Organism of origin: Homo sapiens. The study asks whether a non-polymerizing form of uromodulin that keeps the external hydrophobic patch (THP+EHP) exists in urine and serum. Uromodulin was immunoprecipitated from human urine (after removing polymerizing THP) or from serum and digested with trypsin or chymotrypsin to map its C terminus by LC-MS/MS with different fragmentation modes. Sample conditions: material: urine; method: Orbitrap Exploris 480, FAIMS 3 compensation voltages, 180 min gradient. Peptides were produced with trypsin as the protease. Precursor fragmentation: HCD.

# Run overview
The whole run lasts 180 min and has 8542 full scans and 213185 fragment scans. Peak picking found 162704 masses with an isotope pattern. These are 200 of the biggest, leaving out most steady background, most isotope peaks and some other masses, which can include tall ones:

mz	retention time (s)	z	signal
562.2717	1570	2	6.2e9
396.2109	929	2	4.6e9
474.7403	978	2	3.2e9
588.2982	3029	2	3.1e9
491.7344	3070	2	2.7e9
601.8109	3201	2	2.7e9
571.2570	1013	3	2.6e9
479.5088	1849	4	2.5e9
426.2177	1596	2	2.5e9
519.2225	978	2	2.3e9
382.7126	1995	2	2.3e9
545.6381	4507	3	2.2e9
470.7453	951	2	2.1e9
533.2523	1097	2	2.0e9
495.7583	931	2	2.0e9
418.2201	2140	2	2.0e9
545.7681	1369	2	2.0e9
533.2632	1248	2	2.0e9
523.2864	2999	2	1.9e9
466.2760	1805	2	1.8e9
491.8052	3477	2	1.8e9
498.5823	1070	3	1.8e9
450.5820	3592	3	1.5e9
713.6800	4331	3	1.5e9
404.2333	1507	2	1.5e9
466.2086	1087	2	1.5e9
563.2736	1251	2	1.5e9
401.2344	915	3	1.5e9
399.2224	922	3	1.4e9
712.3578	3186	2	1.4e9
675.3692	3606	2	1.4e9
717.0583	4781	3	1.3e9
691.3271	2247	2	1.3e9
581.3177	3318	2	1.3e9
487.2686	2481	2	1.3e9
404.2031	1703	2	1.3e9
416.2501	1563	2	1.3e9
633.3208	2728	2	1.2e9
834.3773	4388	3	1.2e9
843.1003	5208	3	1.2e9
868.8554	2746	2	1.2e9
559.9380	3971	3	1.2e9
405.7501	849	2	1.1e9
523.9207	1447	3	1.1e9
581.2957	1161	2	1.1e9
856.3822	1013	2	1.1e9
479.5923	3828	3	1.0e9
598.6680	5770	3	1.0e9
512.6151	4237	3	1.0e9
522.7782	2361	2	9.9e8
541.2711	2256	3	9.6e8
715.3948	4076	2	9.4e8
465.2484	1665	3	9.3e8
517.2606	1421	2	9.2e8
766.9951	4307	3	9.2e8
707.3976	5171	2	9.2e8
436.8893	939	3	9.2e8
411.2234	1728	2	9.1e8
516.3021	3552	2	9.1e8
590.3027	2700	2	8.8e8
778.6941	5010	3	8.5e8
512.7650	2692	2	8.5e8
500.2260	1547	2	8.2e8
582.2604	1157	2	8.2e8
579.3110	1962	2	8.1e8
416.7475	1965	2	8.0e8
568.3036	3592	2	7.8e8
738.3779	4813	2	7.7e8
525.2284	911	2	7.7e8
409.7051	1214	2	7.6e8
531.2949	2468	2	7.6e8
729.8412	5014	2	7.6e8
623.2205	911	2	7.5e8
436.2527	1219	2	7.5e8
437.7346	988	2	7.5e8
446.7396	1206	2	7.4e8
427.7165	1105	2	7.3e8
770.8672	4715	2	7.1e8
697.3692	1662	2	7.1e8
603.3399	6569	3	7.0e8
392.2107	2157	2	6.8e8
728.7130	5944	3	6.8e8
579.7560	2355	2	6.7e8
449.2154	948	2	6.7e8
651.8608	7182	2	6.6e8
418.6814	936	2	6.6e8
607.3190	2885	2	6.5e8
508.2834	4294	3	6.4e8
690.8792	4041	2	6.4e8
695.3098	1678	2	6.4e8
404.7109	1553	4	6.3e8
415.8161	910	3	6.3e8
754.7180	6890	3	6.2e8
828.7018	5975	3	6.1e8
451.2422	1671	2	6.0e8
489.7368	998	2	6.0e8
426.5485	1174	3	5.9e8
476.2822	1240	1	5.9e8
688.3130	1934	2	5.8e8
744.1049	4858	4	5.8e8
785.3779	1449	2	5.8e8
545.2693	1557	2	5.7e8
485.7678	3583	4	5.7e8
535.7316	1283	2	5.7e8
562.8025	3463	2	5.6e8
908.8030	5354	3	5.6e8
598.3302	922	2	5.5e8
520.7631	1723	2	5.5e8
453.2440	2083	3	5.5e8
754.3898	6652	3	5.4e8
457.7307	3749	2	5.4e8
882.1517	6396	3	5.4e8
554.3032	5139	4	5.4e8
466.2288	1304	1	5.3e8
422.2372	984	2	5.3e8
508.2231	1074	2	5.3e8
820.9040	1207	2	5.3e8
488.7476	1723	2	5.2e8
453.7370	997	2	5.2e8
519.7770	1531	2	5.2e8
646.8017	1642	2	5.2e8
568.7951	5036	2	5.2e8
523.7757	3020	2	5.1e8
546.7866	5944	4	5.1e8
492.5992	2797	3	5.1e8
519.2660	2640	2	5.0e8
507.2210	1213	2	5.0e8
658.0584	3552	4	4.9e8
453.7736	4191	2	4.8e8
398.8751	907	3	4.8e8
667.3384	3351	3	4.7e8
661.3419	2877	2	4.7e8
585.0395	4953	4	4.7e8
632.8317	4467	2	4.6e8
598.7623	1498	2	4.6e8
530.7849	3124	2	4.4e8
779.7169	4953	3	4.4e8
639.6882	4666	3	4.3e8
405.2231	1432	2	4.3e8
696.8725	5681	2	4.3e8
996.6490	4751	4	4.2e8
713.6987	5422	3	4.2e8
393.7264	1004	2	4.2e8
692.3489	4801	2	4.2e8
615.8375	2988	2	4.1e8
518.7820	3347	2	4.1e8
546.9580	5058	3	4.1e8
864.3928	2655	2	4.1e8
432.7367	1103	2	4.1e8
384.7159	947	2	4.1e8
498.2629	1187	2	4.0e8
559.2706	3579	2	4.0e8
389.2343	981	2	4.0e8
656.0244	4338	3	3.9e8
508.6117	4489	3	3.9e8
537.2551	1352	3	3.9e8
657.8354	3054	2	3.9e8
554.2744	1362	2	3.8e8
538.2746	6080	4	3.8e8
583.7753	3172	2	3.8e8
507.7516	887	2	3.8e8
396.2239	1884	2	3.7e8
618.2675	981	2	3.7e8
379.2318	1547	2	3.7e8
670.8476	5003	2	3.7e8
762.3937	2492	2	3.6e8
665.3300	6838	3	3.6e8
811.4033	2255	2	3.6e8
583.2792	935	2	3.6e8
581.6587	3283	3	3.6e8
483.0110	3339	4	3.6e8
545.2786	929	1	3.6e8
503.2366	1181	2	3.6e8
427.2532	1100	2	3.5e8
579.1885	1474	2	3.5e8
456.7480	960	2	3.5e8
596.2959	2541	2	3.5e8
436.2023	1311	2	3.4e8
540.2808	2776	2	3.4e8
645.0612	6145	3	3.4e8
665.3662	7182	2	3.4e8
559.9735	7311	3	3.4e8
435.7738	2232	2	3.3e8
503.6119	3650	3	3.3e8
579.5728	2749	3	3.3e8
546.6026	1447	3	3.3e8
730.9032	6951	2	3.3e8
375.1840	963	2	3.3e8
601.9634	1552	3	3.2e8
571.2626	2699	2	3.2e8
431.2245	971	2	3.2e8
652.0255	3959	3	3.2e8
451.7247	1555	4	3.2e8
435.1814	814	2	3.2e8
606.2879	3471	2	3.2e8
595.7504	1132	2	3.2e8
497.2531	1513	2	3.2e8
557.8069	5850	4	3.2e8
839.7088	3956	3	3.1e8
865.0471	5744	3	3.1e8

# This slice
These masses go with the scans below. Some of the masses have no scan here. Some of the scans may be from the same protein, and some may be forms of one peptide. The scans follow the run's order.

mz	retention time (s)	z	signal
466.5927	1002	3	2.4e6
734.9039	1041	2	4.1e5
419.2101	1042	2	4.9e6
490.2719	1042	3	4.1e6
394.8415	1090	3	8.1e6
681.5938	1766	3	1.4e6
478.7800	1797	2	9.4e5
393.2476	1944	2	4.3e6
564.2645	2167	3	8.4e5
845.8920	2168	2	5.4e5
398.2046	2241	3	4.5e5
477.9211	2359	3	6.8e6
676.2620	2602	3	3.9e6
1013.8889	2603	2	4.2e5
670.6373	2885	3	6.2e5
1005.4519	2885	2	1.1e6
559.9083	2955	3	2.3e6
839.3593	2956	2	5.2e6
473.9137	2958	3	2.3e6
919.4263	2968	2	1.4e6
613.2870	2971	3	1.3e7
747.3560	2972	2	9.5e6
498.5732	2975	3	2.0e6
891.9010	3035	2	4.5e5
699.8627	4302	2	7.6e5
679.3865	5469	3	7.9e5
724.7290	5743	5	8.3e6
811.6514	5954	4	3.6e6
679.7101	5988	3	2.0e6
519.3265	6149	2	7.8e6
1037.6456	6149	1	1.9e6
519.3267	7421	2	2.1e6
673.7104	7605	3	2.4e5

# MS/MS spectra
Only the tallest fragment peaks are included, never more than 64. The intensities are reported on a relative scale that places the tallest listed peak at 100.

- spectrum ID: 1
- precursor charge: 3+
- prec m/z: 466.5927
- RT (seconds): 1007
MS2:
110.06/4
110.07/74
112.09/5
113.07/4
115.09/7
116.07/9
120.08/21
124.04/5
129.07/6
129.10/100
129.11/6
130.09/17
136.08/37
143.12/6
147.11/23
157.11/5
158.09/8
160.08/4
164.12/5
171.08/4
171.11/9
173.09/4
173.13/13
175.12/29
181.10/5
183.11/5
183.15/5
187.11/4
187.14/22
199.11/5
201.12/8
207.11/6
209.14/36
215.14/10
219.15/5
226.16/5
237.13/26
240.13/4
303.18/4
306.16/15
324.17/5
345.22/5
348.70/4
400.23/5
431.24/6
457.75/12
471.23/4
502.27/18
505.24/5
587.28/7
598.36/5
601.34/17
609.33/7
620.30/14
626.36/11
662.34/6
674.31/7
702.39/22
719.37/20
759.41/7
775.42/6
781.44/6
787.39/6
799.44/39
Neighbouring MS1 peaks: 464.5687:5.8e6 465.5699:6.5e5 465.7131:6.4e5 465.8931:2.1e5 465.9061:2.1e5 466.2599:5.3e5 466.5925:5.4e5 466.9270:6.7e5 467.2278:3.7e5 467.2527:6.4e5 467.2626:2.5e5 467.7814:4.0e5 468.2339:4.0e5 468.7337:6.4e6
Candidates:
1. HVSFKPTVAQQR - 99%
From: Inter-alpha-trypsin inhibitor heavy chain H2 (ITIH2, P19823)
Peak labels:
110.07 immonium H
112.09 immonium R-NH3
120.08 immonium F
129.11 immonium R
143.12 int VA-CO
157.11 y1-H2O
158.09 y1-NH3
171.11 int VA
173.13 int TV-CO
175.12 y1
181.10 int PT-H2O
183.11 int TV-H2O
187.11 int VS
199.11 int PT
201.12 int TV
209.14 a2
226.16 int KP
237.13 b2
303.18 y2
306.16 b3-H2O
324.17 b3
348.70 b6++
400.23 y7++
431.24 y3
471.23 b4
502.27 y4
601.34 y5
702.39 y6
781.44 y7-H2O
799.44 y7

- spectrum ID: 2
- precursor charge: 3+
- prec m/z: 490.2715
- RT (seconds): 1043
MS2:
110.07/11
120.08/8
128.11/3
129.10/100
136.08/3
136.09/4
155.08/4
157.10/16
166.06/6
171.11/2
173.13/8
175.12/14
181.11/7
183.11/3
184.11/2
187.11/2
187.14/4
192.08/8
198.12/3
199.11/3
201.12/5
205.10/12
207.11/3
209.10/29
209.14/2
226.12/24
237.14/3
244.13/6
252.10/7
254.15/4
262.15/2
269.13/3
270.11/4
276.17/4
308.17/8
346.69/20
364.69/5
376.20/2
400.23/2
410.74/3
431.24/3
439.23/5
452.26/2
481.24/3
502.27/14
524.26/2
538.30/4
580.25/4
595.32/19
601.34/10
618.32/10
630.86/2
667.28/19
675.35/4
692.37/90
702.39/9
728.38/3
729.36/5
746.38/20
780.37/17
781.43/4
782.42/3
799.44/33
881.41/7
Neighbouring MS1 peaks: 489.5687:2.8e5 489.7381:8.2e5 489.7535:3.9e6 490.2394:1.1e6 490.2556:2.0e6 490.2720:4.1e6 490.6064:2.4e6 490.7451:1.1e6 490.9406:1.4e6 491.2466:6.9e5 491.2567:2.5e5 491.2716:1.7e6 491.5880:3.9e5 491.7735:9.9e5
Compared with scan 1, the neutral mass is about 71.04 Da heavier. Recurring here: scan 1's y1, y3, y4, y5, y6, y7 and y7++. Moved by the same mass: scan 1's b2 to 308.17 (b3 here).
Candidates:
1. AHVSFKPTVAQQR - 99%
From: Inter-alpha-trypsin inhibitor heavy chain H2 (ITIH2, P19823)
Peak labels:
110.07 immonium H
120.08 immonium F
175.12 y1
181.11 a2
209.10 b2
308.17 b3
400.23 y7++
431.24 y3
502.27 y4
524.26 b5-H2O
601.34 y5
630.86 y11++
702.39 y6
781.43 y7-H2O
782.42 y7-NH3
799.44 y7

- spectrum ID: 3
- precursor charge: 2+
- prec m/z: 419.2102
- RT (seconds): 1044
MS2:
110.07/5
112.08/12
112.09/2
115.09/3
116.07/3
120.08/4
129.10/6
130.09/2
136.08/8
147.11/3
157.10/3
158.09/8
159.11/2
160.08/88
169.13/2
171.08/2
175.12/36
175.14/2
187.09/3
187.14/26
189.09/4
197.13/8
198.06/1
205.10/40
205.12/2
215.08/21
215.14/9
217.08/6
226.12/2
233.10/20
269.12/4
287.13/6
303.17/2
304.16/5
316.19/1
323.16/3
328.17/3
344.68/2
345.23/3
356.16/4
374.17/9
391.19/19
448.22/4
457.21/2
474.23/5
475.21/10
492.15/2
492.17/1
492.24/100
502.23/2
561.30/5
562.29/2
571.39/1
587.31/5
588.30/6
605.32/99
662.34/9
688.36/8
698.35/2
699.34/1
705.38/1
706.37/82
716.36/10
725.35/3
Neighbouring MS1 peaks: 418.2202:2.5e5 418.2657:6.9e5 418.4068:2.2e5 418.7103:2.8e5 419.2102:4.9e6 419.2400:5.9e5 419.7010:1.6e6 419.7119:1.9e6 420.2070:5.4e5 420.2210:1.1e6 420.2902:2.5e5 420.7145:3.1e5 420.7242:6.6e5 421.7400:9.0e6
Candidates:
1. MTITSER - 99%
From: EGF-containing fibulin-like extracellular matrix protein 2 (EFEMP2, O95967)
Peak labels:
112.09 immonium R-NH3
158.09 y1-NH3
171.08 int TS-H2O
175.12 y1
187.14 int TI-CO
189.09 int TS
197.13 int TI-H2O
205.10 a2
215.08 b2-H2O
215.14 int TI
217.08 int SE
233.10 b2
287.13 y2-NH3
303.17 y5++
304.16 y2
316.19 int TIT
328.17 b3-H2O
344.68 y6-H2O++
374.17 y3-NH3
391.19 y3
474.23 y4-H2O
475.21 y4-NH3
492.24 y4
587.31 y5-H2O
588.30 y5-NH3
605.32 y5
688.36 y6-H2O
706.37 y6

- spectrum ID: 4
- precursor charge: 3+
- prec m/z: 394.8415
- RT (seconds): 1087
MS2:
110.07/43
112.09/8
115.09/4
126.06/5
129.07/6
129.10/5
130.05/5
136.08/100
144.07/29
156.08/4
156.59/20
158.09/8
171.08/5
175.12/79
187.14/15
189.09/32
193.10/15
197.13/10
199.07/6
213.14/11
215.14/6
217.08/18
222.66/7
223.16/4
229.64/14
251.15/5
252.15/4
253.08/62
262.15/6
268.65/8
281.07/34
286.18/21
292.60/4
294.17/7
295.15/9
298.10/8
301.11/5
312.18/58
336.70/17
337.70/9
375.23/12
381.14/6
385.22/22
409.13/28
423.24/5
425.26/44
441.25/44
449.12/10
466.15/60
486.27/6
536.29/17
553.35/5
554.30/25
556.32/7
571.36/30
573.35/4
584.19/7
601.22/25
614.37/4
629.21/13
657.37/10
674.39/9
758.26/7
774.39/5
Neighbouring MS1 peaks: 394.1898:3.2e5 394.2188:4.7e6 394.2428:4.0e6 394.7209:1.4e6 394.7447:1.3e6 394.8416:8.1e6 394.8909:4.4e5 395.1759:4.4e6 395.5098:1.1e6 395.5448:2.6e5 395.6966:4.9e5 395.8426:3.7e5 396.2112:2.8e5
Candidates:
1. C[+39.9949]HQGYELHR - 75%
From: EGF-containing fibulin-like extracellular matrix protein 2 (EFEMP2, O95967), if the peptide is right
Peak labels:
110.07 immonium H
112.09 immonium R-NH3
136.08 immonium Y
156.59 y2++
158.09 y1-NH3
175.12 y1
213.14 y3++
223.16 int LH-CO
251.15 int LH
253.08 a2
268.65 y4-H2O++
281.07 b2
294.17 y2-H2O
295.15 y2-NH3
312.18 y2
381.14 a3
409.13 b3
425.26 y3
449.12 b4-NH3
466.15 b4
536.29 y4-H2O
554.30 y4
601.22 a5
629.21 b5
758.26 b6
774.39 y6

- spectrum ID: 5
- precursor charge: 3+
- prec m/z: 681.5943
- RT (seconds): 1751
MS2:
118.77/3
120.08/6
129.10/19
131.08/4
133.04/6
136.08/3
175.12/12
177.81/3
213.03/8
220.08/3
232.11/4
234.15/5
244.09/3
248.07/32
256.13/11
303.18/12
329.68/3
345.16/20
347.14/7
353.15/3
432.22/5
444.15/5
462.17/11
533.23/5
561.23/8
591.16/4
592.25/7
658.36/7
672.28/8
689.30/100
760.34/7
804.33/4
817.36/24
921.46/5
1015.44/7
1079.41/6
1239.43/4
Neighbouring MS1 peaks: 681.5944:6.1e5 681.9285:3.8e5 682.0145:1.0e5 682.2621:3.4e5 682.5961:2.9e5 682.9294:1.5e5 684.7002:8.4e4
Candidates:
1. SC[+57.0215]VDVNEC[+57.0215]DM[+15.9949]GAPC[+57.0215]EQR - 99%
From: EGF-containing fibulin-like extracellular matrix protein 2 (EFEMP2, O95967)
Peak labels:
133.04 immonium C(cam)
175.12 y1
220.08 a2
244.09 int NE
248.07 b2
303.18 y2
345.16 y5++
347.14 b3
432.22 y3
444.15 b4-H2O
462.17 b4
561.23 b5
592.25 y4
672.28 y5-NH3
689.30 y5
760.34 y6
804.33 b7
817.36 y7
1079.41 y9
1239.43 y10

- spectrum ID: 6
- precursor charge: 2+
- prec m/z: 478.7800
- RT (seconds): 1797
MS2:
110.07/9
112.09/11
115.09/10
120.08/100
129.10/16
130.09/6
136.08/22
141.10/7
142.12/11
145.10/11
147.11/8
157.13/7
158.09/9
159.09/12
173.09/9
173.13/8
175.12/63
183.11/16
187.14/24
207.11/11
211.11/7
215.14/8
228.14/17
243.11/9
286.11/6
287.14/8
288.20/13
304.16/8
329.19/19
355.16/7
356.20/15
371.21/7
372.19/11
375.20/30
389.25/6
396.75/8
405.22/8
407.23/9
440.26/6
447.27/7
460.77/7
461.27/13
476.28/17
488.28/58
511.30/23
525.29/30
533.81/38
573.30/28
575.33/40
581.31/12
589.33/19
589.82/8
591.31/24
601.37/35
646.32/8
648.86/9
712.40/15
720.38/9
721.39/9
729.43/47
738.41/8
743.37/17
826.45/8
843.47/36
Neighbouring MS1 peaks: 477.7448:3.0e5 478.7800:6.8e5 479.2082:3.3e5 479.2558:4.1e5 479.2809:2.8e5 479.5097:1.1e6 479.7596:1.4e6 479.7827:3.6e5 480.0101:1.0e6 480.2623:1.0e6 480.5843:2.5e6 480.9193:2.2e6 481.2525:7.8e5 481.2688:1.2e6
Candidates:
1. INQLLAER - 99%
From: Inter-alpha-trypsin inhibitor heavy chain H2 (ITIH2, P19823)
Peak labels:
112.09 immonium R-NH3
158.09 y1-NH3
175.12 y1
228.14 b2
287.14 y2-NH3
304.16 y2
356.20 b3
375.20 y3
488.28 y4
601.37 y5
712.40 y6-NH3
729.43 y6
826.45 y7-NH3
843.47 y7

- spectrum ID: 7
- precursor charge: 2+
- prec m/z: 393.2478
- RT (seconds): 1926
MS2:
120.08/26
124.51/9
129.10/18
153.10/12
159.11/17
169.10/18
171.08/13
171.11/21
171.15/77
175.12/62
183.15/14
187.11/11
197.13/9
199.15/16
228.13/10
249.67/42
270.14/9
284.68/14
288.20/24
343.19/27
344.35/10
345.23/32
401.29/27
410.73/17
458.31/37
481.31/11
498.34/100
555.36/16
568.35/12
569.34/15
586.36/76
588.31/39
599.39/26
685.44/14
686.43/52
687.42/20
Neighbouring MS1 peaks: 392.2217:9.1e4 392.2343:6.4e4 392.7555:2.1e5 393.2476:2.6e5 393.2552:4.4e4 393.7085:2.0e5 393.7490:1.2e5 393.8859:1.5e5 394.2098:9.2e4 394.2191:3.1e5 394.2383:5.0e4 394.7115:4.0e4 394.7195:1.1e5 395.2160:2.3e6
Candidates:
1. VSTPLLR - 99%
From: Inter-alpha-trypsin inhibitor heavy chain H2 (ITIH2, P19823) (or a close relative)
Peak labels:
159.11 a2
169.10 b2-H2O
175.12 y1
187.11 b2
249.67 y4++
270.14 b3-H2O
288.20 y2
401.29 y3
481.31 y4-NH3
498.34 y4
599.39 y5
686.43 y6

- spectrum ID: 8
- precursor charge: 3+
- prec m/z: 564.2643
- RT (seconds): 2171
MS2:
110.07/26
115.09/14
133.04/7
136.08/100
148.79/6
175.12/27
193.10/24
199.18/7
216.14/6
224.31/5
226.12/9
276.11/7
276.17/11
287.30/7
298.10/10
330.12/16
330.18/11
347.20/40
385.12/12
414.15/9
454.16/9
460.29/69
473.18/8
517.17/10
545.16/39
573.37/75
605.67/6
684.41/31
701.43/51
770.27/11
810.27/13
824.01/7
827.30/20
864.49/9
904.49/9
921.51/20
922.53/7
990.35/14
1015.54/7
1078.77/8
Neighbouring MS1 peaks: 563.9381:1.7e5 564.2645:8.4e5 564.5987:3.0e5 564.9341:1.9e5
Candidates:
1. SC[+57.0215]HC[+57.0215]PQGYQLLATR - 99%
From: EGF-containing fibulin-like extracellular matrix protein 2 (EFEMP2, O95967)
Peak labels:
110.07 immonium H
133.04 immonium C(cam)
136.08 immonium Y
175.12 y1
226.12 int PQ
276.17 y2
298.10 int C[+57.0215]H
330.18 y3-NH3
347.20 y3
385.12 b3
414.15 b7++
460.29 y4
517.17 a4
545.16 b4
573.37 y5
684.41 y6-NH3
701.43 y6
770.27 b6
810.27 b7-NH3
827.30 b7
864.49 y7
904.49 y8-NH3
921.51 y8
990.35 b8

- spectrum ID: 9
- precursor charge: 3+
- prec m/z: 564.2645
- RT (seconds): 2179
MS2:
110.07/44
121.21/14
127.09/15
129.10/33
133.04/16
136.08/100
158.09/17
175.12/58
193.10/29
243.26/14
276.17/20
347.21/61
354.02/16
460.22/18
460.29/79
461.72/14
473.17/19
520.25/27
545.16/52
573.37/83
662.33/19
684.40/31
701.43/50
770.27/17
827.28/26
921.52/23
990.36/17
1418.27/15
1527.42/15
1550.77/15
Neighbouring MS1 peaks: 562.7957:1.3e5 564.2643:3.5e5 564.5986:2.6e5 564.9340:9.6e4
Same precursor as scan 8 and at about the same time. Recurring here: that scan's b8, y1, y2, y3, y4, y5, y6 and y8.
Candidates:
1. SC[+57.0215]HC[+57.0215]PQGYQLLATR - 99%
From: EGF-containing fibulin-like extracellular matrix protein 2 (EFEMP2, O95967)
Peak labels:
110.07 immonium H
133.04 immonium C(cam)
136.08 immonium Y
158.09 y1-NH3
175.12 y1
276.17 y2
347.21 y3
460.29 y4
545.16 b4
573.37 y5
684.40 y6-NH3
701.43 y6
770.27 b6
827.28 b7
921.52 y8
990.36 b8

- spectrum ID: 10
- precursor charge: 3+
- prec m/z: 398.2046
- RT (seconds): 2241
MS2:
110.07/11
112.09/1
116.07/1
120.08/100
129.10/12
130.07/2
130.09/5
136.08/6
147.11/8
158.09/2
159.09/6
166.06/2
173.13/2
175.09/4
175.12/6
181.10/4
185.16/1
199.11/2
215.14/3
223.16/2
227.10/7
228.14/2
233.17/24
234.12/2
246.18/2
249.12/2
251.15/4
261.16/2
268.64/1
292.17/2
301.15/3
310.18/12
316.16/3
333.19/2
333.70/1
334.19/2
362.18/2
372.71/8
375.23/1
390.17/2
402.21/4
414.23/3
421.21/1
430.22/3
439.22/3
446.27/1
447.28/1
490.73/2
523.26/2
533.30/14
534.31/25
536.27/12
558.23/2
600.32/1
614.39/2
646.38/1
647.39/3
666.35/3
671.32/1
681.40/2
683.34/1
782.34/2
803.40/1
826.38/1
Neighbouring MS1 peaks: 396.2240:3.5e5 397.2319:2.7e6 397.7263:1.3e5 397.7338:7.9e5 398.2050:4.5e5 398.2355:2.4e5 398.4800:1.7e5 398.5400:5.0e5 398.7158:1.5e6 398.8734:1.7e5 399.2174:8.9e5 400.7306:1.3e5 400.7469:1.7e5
Candidates:
1. FELHYQEVK - 85%
From: Inter-alpha-trypsin inhibitor heavy chain H2 (ITIH2, P19823)
Peak labels:
110.07 immonium H
120.08 immonium F
129.10 y1-H2O
130.09 y1-NH3
136.08 immonium Y
147.11 y1
223.16 int LH-CO
246.18 y2
249.12 a2
251.15 int LH
375.23 y3
402.21 y6++
523.26 y8++
558.23 int HYQE
666.35 y5
803.40 y6

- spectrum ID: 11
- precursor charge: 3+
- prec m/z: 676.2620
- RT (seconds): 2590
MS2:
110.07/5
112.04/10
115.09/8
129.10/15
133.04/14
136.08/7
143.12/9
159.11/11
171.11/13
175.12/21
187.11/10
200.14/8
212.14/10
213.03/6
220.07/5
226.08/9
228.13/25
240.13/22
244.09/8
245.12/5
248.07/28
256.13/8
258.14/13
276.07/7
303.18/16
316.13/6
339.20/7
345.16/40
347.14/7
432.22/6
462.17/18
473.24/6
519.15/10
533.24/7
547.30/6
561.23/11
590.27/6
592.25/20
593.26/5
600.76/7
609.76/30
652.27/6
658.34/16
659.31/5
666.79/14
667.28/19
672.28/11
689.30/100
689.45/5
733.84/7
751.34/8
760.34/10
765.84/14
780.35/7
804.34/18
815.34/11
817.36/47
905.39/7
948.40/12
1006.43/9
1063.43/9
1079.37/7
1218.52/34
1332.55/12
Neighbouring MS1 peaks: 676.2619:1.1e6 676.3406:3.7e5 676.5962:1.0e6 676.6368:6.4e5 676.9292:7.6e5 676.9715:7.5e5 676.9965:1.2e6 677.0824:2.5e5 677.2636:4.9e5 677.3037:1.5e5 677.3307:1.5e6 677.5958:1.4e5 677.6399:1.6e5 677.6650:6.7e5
Relative to scan 5, the neutral mass is about 16.00 Da lighter. Shared peaks include scan 5's y1, y2, y3, y4, y5, y5++, y6 and y7. Shifted by that mass: that scan's y9 to 1063.43.
Candidates:
1. SC[+57.0215]VDVNEC[+57.0215]DMGAPC[+57.0215]EQR - 99%
From: EGF-containing fibulin-like extracellular matrix protein 2 (EFEMP2, O95967)
Peak labels:
133.04 immonium C(cam)
175.12 y1
220.07 a2
226.08 int NE-H2O
244.09 int NE
248.07 b2
276.07 int C[+57.0215]D
303.18 y2
345.16 y5++
347.14 b3
432.22 y3
462.17 b4
519.15 int NEC[+57.0215]D
533.24 a5
561.23 b5
592.25 y4
672.28 y5-NH3
689.30 y5
760.34 y6
817.36 y7
948.40 y8
1063.43 y9
1079.37 b9

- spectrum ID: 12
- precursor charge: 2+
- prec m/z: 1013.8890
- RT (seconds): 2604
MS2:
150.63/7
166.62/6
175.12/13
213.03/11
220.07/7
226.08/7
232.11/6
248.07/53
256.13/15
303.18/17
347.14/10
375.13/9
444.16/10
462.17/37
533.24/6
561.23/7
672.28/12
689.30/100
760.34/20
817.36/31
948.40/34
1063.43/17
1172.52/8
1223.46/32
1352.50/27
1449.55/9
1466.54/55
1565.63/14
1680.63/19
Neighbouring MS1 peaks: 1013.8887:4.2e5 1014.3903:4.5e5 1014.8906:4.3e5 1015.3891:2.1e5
Same neutral mass as scan 11, in a different charge state and at about the same time. Shared peaks include that scan's b5, y1, y2, y5, y6, y7, y8 and y9.
Candidates:
1. SC[+57.0215]VDVNEC[+57.0215]DMGAPC[+57.0215]EQR - 99%
From: EGF-containing fibulin-like extracellular matrix protein 2 (EFEMP2, O95967)
Peak labels:
175.12 y1
220.07 a2
248.07 b2
303.18 y2
347.14 b3
375.13 int C[+57.0215]VD
444.16 b4-H2O
462.17 b4
533.24 a5
561.23 b5
672.28 y5-NH3
689.30 y5
760.34 y6
817.36 y7
948.40 y8
1063.43 y9
1223.46 y10
1352.50 y11
1466.54 y12
1565.63 y13
1680.63 y14

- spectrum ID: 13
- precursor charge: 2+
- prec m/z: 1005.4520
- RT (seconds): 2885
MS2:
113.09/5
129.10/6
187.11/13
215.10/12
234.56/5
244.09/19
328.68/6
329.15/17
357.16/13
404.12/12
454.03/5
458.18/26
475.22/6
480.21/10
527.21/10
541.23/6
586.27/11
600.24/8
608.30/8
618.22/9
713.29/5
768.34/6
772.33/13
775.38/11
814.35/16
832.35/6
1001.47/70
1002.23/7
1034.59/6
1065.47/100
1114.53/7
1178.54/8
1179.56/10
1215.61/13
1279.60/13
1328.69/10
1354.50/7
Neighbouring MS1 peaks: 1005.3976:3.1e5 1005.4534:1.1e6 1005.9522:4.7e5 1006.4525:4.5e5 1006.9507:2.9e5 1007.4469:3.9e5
Candidates:
1. DVNEC[+57.0215]LTIPEAC[+57.0215]KGEM[+15.9949]K - 99%
From: EGF-containing fibulin-like extracellular matrix protein 2 (EFEMP2, O95967)
Peak labels:
129.10 y1-H2O
187.11 a2
215.10 b2
244.09 int NE
329.15 b3
404.12 int NEC[+57.0215]
458.18 b4
480.21 y4
608.30 y5
618.22 b5
713.29 b6-H2O
768.34 y6
775.38 y7-CH4SO
814.35 b7-H2O
832.35 b7
1001.47 y9-CH4SO
1065.47 y9
1178.54 y10
1279.60 y11
1328.69 y12-CH4SO

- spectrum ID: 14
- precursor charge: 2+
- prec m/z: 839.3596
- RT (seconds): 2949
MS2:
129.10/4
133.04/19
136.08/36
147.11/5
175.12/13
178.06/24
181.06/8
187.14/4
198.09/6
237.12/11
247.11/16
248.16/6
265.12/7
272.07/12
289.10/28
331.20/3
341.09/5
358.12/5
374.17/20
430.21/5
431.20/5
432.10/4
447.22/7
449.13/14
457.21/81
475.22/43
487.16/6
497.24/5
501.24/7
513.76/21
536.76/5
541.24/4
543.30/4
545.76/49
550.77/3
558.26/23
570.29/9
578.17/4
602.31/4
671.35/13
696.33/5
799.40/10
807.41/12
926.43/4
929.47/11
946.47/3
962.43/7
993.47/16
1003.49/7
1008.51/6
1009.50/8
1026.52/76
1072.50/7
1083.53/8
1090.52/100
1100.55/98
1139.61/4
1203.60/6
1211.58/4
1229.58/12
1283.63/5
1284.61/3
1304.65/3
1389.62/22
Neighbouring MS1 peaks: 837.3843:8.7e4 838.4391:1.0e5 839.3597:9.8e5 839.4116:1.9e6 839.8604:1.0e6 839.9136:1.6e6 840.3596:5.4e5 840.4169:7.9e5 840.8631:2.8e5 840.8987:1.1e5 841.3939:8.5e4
Candidates:
1. C[+57.0215]QC[+57.0215]EPGFQLGPNN[+0.9840]R - 85%
2. C[+57.0215]QC[+57.0215]EPGFQLGPN[+0.9840]NR - 10%
The fragments leave the site open.
From: EGF-containing fibulin-like extracellular matrix protein 2 (EFEMP2, O95967)
Peak labels, assuming the first:
133.04 a1
175.12 y1
272.07 b2-NH3
289.10 b2
430.21 int PGFQ
432.10 b3-NH3
449.13 b3
501.24 y4
541.24 y5-NH3
550.77 y10++
558.26 y5
578.17 b4
671.35 y6
799.40 y7
946.47 y8
1003.49 y9
1083.53 y10-NH3
1100.55 y10
1211.58 y11-H2O
1229.58 y11
1389.62 y12

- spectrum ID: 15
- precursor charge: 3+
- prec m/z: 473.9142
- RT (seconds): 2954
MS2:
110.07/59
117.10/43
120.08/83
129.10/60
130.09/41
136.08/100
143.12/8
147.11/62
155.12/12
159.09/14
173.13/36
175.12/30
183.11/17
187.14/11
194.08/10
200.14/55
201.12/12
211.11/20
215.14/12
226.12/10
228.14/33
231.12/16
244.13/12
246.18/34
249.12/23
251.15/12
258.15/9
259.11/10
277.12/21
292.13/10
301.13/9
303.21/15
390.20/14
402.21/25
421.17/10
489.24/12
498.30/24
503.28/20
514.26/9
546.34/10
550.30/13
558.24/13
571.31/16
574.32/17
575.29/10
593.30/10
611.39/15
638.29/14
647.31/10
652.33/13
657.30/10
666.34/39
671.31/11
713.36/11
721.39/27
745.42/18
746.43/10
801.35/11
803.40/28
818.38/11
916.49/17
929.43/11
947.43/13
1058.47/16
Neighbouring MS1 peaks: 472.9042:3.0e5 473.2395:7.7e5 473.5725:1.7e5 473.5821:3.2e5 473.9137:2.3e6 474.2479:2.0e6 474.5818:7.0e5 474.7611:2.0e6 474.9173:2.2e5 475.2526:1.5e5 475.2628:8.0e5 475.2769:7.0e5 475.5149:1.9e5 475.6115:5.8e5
Against scan 10, the neutral mass is about 227.13 Da heavier. The peaks in common include that scan's y1, y2, y5, y6 and y6++.
Candidates:
1. VQFELHYQEVK - 99%
From: Inter-alpha-trypsin inhibitor heavy chain H2 (ITIH2, P19823)
Peak labels:
110.07 immonium H
120.08 immonium F
129.10 y1-H2O
130.09 y1-NH3
136.08 immonium Y
147.11 y1
200.14 a2
211.11 b2-NH3
228.14 b2
246.18 y2
249.12 int FE-CO
251.15 int LH
259.11 int FE-H2O
277.12 int FE
292.13 int YQ
301.13 int HY
402.21 y6++
421.17 int YQE
503.28 y4
652.33 y10-NH3++
666.34 y5
803.40 y6
916.49 y7

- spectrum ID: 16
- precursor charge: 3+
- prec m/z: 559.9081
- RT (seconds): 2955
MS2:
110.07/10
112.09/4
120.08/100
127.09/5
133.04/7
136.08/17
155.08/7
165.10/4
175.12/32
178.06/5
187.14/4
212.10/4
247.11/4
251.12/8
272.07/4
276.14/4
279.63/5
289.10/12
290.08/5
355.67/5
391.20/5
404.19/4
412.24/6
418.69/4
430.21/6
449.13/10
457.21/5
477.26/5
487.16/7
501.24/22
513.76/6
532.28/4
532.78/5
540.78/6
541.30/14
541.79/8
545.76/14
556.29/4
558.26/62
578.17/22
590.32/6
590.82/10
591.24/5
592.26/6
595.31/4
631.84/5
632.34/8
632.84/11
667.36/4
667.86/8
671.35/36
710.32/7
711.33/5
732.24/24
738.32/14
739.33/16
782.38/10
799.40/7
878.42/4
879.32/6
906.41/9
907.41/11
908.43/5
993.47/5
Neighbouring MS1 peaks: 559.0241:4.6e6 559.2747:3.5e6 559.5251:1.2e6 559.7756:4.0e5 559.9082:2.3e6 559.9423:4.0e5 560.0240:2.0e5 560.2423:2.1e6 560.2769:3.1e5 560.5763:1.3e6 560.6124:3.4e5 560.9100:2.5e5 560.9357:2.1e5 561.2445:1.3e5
The same neutral mass as scan 14, at another charge and at about the same time. Shared peaks include scan 14's b2, b3, b4, y1, y4, y5 and y6.
Candidates:
1. C[+57.0215]QC[+57.0215]EPGFQLGPNN[+0.9840]R - 85%
2. C[+57.0215]QC[+57.0215]EPGFQLGPN[+0.9840]NR - 15%
The fragments leave the site open.
From: EGF-containing fibulin-like extracellular matrix protein 2 (EFEMP2, O95967)
Peak labels, assuming the first:
112.09 immonium R-NH3
120.08 immonium F
127.09 int PG-CO
133.04 a1
155.08 int PG
175.12 y1
212.10 int PN
251.12 y4++
272.07 b2-NH3
276.14 int FQ
279.63 y5++
289.10 b2
290.08 int C[+57.0215]E
404.19 y3
430.21 int PGFQ
449.13 b3
501.24 y4
558.26 y5
578.17 b4
671.35 y6
732.24 b6
782.38 y7-NH3

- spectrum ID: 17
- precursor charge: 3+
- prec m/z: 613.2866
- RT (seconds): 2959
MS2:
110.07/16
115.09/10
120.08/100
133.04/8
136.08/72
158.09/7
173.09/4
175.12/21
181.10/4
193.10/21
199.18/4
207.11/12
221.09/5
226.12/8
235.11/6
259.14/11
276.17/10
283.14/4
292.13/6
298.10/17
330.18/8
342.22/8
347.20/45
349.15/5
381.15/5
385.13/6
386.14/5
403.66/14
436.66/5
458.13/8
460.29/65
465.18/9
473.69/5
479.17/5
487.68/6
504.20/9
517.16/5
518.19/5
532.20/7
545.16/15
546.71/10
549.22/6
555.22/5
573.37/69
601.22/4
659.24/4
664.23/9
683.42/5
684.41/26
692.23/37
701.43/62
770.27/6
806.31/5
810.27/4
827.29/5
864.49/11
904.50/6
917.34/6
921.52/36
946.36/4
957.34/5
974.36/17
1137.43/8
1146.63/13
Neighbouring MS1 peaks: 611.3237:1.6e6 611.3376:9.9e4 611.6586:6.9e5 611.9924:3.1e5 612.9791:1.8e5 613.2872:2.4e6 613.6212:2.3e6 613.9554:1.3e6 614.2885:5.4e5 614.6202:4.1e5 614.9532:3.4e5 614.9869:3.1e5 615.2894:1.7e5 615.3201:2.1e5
Compared with scan 9, this peptide measures about 147.07 Da heavier. Shared peaks include scan 9's y1, y2, y3, y4, y5, y6 and y8. Moved by the same mass: that scan's b4 to 692.23 (b5 here), b6 to 917.34 (b7 here), b7 to 974.36 (b8 here), b8 to 1137.43 (b9 here).
Candidates:
1. FSC[+57.0215]HC[+57.0215]PQGYQLLATR - 99%
From: EGF-containing fibulin-like extracellular matrix protein 2 (EFEMP2, O95967)
Peak labels:
110.07 immonium H
120.08 immonium F
133.04 immonium C(cam)
136.08 immonium Y
158.09 y1-NH3
173.09 int AT
175.12 y1
193.10 int GY-CO
207.11 a2
221.09 int GY
226.12 int PQ
235.11 b2
259.14 y2-NH3
276.17 y2
283.14 int PQG
292.13 int YQ
298.10 int C[+57.0215]H
330.18 y3-NH3
342.22 y6-H2O++
347.20 y3
349.15 int QGY
385.13 int SC[+57.0215]H
458.13 int C[+57.0215]HC[+57.0215]
460.29 y4
479.17 b8-NH3++
487.68 b8++
504.20 a4
532.20 b4
545.16 int SC[+57.0215]HC[+57.0215]
573.37 y5
664.23 a5
683.42 y6-H2O
684.41 y6-NH3
692.23 b5
701.43 y6
864.49 y7
904.50 y8-NH3
917.34 b7
921.52 y8
957.34 b8-NH3
974.36 b8
1137.43 b9
1146.63 y10

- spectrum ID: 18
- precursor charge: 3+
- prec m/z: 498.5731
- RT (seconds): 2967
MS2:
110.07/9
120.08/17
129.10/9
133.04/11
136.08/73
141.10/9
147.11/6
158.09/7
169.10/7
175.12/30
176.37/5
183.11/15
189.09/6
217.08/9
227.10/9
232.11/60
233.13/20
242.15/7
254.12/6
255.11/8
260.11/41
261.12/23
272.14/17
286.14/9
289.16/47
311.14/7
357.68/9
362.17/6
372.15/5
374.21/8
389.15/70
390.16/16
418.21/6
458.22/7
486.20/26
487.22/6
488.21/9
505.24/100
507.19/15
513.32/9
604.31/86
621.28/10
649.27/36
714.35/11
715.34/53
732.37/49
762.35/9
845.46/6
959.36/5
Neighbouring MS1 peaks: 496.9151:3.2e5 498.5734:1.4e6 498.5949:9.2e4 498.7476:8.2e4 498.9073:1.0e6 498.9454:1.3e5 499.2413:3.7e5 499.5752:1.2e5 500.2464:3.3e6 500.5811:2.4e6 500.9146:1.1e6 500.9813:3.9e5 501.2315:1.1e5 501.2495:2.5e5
Candidates:
1. C[+57.0215]VEPYIQVSENR - 99%
From: EGF-containing fibulin-like extracellular matrix protein 2 (EFEMP2, O95967)
Peak labels:
133.04 a1
136.08 immonium Y
158.09 y1-NH3
175.12 y1
189.09 int SE-CO
217.08 int SE
227.10 int EP
232.11 a2
233.13 int PY-CO
242.15 int IQ
260.11 b2
261.12 int PY
272.14 y2-NH3
289.16 y2
357.68 y6-H2O++
374.21 int PYI
389.15 b3
418.21 y3
486.20 b4
487.22 y4-H2O
488.21 y4-NH3
505.24 y4
604.31 y5
649.27 b5
714.35 y6-H2O
715.34 y6-NH3
732.37 y6
762.35 b6
845.46 y7

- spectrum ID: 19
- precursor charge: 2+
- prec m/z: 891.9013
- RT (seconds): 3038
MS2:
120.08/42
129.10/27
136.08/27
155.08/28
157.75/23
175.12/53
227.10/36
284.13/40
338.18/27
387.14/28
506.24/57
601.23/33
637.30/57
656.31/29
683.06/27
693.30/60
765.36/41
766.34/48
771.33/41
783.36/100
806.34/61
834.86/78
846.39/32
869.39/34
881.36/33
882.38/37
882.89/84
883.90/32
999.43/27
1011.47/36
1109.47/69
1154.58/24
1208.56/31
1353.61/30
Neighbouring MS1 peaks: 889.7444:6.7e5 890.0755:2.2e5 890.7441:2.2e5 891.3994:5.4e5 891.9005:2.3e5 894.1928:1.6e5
Candidates:
1. IGPEC[+57.0215]VDIDEC[+57.0215]RYR via the M+1 peak - 99%
From: EGF-containing fibulin-like extracellular matrix protein 2 (EFEMP2, O95967)
Peak labels:
136.08 immonium Y
155.08 int GP
175.12 y1
227.10 int PE
284.13 int GPE
338.18 y2
387.14 int PEC[+57.0215]
506.24 y7++
601.23 int PEC[+57.0215]VD
637.30 y4-NH3
656.31 b6
693.30 y10++
766.34 y5-NH3
771.33 b7
783.36 y5
806.34 y12++
834.86 y13++
881.36 y6-NH3
882.89 parent-NH3++
999.43 b9
1011.47 y7
1109.47 y8-NH3

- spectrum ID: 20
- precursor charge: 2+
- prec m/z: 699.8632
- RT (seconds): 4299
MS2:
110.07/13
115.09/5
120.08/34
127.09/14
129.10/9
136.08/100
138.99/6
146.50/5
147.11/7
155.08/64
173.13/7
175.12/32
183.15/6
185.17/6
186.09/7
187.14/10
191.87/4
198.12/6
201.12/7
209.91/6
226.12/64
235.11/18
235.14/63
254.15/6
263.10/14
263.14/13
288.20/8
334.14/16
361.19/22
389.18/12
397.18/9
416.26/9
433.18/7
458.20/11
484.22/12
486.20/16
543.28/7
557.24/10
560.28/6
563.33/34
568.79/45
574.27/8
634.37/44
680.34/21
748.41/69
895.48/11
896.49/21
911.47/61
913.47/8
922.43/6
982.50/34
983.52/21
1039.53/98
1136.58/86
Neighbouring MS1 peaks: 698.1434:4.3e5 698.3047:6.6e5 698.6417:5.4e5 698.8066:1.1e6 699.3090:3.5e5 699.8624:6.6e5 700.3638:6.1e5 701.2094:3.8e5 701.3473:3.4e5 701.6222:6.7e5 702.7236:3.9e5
Candidates:
1. VYPGAYNAFQIR - 99%
From: EGF-containing fibulin-like extracellular matrix protein 2 (EFEMP2, O95967)
Peak labels:
120.08 immonium F
127.09 int PG-CO
136.08 immonium Y
155.08 int PG
175.12 y1
186.09 int NA
226.12 int PGA
235.11 int AY
235.14 a2
263.14 b2
288.20 y2
389.18 int YPGA
416.26 y3
560.28 y10-NH3++
563.33 y4
568.79 y10++
634.37 y5
748.41 y6
911.47 y7
1039.53 y9
1136.58 y10

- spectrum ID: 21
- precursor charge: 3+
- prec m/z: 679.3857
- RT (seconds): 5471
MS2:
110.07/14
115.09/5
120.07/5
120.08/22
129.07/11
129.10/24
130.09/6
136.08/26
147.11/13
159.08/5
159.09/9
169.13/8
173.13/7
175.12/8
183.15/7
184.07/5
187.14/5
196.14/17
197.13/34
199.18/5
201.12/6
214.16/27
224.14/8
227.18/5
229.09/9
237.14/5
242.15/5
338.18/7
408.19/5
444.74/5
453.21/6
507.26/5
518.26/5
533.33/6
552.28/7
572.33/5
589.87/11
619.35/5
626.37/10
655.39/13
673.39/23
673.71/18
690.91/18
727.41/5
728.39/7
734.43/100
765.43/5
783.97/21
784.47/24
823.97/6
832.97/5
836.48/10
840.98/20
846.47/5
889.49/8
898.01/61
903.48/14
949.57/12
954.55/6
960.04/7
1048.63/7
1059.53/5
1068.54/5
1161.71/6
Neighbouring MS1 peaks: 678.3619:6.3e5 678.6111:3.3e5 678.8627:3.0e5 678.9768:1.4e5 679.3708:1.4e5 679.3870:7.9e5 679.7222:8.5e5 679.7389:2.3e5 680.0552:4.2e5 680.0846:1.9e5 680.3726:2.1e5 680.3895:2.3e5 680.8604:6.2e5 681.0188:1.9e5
Candidates:
1. QINNVSAMLVLARPVTGPR - 99%
From: EGF-containing fibulin-like extracellular matrix protein 2 (EFEMP2, O95967)
Peak labels:
159.08 int SA
169.13 int PV-CO
173.13 int VT-CO
175.12 y1
197.13 int PV
201.12 int VT
214.16 a2
224.14 b2-H2O
229.09 int NN
242.15 b2
338.18 b3-H2O
453.21 b4-NH3
533.33 y10++
552.28 b5-NH3
589.87 y11++
626.37 y6
655.39 y12++
673.39 parent-H2O+++
673.71 parent-NH3+++
690.91 y13++
734.43 y14++
765.43 y7-NH3
783.97 y15++
784.47 y15++ 13C
836.48 y8-NH3
840.98 y16++
889.49 y17-NH3++
898.01 y17++
949.57 y9-NH3
954.55 y18++
1048.63 y10-NH3
1161.71 y11-NH3

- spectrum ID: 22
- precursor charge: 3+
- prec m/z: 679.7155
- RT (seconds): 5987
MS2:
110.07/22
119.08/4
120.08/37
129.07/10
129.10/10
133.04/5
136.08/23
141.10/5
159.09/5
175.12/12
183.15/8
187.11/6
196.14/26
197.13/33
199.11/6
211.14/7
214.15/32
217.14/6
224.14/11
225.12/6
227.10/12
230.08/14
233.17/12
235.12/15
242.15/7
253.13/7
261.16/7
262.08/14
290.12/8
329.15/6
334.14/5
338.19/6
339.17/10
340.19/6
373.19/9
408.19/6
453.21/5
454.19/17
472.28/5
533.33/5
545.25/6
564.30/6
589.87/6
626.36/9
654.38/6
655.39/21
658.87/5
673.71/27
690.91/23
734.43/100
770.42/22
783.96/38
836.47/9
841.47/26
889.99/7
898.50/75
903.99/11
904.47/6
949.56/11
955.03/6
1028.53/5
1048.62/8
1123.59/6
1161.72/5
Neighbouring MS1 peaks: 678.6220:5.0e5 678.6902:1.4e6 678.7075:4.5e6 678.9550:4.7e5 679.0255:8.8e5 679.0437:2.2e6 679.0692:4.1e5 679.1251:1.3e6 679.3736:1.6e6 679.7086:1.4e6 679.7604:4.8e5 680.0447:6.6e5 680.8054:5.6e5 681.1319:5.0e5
Compared with scan 21, the neutral mass is about 0.99 Da heavier. Shared peaks include scan 21's y1, y6, y10++, y11++, y12++, y13++, y14++ and y15++. Moved by the same mass, divided by the ion's charge: scan 21's y16++ to 841.47, y17++ to 898.50, y18++ to 955.03.
Candidates:
1. QINN[+0.9840]VSAMLVLARPVTGPR - 99%
From: EGF-containing fibulin-like extracellular matrix protein 2 (EFEMP2, O95967)
Peak labels:
175.12 y1
187.11 int VS
197.13 int PV
214.15 a2
224.14 b2-H2O
225.12 b2-NH3
230.08 int NN[+0.9840]
242.15 b2
290.12 int SAM
338.19 b3-H2O
339.17 b3-NH3
453.21 b4-H2O
454.19 b4-NH3
533.33 y10++
589.87 y11++
626.36 y6
655.39 y12++
673.71 parent-H2O+++
690.91 y13++
734.43 y14++
783.96 y15++
836.47 y8-NH3
841.47 y16++
889.99 y17-NH3++
898.50 y17++
949.56 y9-NH3
955.03 y18++
1048.62 y10-NH3
1161.72 y11-NH3

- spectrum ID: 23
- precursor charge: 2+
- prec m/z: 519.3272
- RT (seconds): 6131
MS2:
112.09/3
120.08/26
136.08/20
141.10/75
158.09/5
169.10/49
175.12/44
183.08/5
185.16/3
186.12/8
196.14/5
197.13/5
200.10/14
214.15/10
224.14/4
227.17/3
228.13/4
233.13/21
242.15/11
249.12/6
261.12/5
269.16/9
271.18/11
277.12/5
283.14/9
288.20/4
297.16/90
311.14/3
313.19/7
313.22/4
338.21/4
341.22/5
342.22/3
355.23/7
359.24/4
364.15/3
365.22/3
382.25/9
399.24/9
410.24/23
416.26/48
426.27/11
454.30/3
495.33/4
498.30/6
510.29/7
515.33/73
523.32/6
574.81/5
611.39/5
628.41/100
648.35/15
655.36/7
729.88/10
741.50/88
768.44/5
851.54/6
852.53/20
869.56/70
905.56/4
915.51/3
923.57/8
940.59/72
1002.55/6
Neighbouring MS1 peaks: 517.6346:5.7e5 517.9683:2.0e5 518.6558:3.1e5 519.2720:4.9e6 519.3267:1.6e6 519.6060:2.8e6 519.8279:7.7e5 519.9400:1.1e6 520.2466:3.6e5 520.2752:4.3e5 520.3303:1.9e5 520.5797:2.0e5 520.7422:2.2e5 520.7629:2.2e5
Candidates:
1. VNVPLNIIR - 98%
From: Interferon-inducible protein AIM2 (AIM2, O14862)
Peak labels:
112.09 immonium R-NH3
158.09 y1-NH3
175.12 y1
186.12 a2
271.18 y2-NH3
288.20 y2
313.19 b3
382.25 a4
410.24 b4
454.30 int LNII
495.33 a5
498.30 y4-NH3
515.33 y4
523.32 b5
611.39 y5-NH3
628.41 y5

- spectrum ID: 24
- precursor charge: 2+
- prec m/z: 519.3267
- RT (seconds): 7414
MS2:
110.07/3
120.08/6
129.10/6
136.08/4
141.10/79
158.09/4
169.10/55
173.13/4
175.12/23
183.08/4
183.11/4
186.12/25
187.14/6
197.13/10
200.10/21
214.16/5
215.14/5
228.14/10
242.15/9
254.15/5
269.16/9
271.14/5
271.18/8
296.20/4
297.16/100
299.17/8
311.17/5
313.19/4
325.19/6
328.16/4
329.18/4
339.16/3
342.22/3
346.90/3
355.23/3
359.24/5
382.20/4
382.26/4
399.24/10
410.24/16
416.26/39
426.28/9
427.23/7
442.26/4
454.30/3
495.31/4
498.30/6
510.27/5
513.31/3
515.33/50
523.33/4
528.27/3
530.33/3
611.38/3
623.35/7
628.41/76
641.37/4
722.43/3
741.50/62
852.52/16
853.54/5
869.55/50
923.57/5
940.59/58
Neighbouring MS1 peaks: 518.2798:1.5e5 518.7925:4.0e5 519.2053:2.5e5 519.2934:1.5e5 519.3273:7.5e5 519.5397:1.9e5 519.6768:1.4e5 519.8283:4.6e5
Same precursor as scan 23, but 21 min later. Recurring here: that scan's b3, b4, b5, y1, y4 and y5.
Candidates:
1. VNVPLNIIR - 90%
From: Interferon-inducible protein AIM2 (AIM2, O14862)
Peak labels:
158.09 y1-NH3
175.12 y1
186.12 a2
271.18 y2-NH3
311.17 int NVP
313.19 b3
325.19 int PLN
410.24 b4
498.30 y4-NH3
515.33 y4
523.33 b5
611.38 y5-NH3
628.41 y5

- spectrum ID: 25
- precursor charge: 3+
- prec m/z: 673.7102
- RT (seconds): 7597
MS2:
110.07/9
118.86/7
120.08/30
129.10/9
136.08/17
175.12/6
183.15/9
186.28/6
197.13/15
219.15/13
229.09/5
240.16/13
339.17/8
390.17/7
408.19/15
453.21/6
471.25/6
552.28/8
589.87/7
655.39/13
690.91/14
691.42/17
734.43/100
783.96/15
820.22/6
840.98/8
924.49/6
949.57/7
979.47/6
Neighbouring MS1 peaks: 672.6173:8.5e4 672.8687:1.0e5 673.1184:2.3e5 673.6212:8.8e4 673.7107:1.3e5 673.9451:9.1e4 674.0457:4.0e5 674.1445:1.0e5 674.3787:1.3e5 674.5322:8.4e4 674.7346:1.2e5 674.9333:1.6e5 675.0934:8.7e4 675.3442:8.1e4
Relative to scan 21, the neutral mass is about 17.03 Da lighter. Recurring here: that scan's y1, y11++, y12++, y13++, y14++, y15++ and y16++.
Candidates:
1. [-17.0265]-QINNVSAMLVLARPVTGPR - 90%
From: EGF-containing fibulin-like extracellular matrix protein 2 (EFEMP2, O95967)
Peak labels:
175.12 y1
197.13 a2
229.09 int NN
339.17 b3
453.21 b4
552.28 b5
589.87 y11++
655.39 y12++
690.91 y13++
691.42 y13++ 13C
734.43 y14++
783.96 y15++
840.98 y16++
949.57 y9-NH3

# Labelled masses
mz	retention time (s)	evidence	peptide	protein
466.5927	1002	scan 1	HVSFKPTVAQQR	ITIH2
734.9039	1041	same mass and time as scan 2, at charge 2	AHVSFKPTVAQQR	ITIH2
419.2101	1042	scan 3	MTITSER	EFEMP2
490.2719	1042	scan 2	AHVSFKPTVAQQR	ITIH2
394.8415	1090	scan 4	C[+39.9949]HQGYELHR (uncertain)	EFEMP2, if the peptide is right
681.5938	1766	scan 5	SC[+57.0215]VDVNEC[+57.0215]DM[+15.9949]GAPC[+57.0215]EQR	EFEMP2
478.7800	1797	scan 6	INQLLAER	ITIH2
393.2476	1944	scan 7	VSTPLLR	ITIH2 (or a close relative)
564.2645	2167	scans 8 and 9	SC[+57.0215]HC[+57.0215]PQGYQLLATR	EFEMP2
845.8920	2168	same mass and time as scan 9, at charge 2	SC[+57.0215]HC[+57.0215]PQGYQLLATR	EFEMP2
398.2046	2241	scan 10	FELHYQEVK	ITIH2
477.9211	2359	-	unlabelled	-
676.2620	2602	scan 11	SC[+57.0215]VDVNEC[+57.0215]DMGAPC[+57.0215]EQR	EFEMP2
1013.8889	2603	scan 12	SC[+57.0215]VDVNEC[+57.0215]DMGAPC[+57.0215]EQR	EFEMP2
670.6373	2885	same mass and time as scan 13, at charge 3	DVNEC[+57.0215]LTIPEAC[+57.0215]KGEM[+15.9949]K	EFEMP2
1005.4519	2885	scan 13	DVNEC[+57.0215]LTIPEAC[+57.0215]KGEM[+15.9949]K	EFEMP2
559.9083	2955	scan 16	C[+57.0215]QC[+57.0215]EPGFQLGPNN[+0.9840]R (site uncertain)	EFEMP2
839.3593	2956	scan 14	C[+57.0215]QC[+57.0215]EPGFQLGPNN[+0.9840]R (site uncertain)	EFEMP2
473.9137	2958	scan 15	VQFELHYQEVK	ITIH2
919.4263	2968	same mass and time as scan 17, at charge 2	FSC[+57.0215]HC[+57.0215]PQGYQLLATR	EFEMP2
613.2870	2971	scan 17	FSC[+57.0215]HC[+57.0215]PQGYQLLATR	EFEMP2
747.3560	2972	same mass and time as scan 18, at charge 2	C[+57.0215]VEPYIQVSENR	EFEMP2
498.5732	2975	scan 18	C[+57.0215]VEPYIQVSENR	EFEMP2
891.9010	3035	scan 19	IGPEC[+57.0215]VDIDEC[+57.0215]RYR via the M+1 peak	EFEMP2
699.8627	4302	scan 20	VYPGAYNAFQIR	EFEMP2
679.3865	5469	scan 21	QINNVSAMLVLARPVTGPR	EFEMP2
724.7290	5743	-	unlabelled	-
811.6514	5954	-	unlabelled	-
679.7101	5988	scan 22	QINN[+0.9840]VSAMLVLARPVTGPR	EFEMP2
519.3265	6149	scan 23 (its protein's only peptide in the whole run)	VNVPLNIIR	AIM2 (rests on one peptide)
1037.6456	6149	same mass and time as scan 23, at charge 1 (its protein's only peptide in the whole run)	VNVPLNIIR	AIM2 (rests on one peptide)
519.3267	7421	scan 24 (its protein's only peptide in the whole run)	VNVPLNIIR	AIM2 (rests on one peptide)
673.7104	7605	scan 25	[-17.0265]-QINNVSAMLVLARPVTGPR	EFEMP2

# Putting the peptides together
- Scans 1, 2, 6, 7, 10 and 15: 6 peptides of Inter-alpha-trypsin inhibitor heavy chain H2 (ITIH2, P19823). These scans cover residues 177-187, 247-259, 493-499 and 589-596 of its 946 residues. 1 of the peptides could also come from a close relative.
- Scans 3, 5, 8, 9, 11, 12, 13, 14, 16, 17, 18, 19, 20, 21, 22 and 25: 10 peptides of EGF-containing fibulin-like extracellular matrix protein 2 (EFEMP2, O95967). These scans cover residues 54-70, 158-171, 186-216, 265-279, 315-326, 348-354, 368-379 and 391-409 of its 443 residues. Scan 4 may belong here too.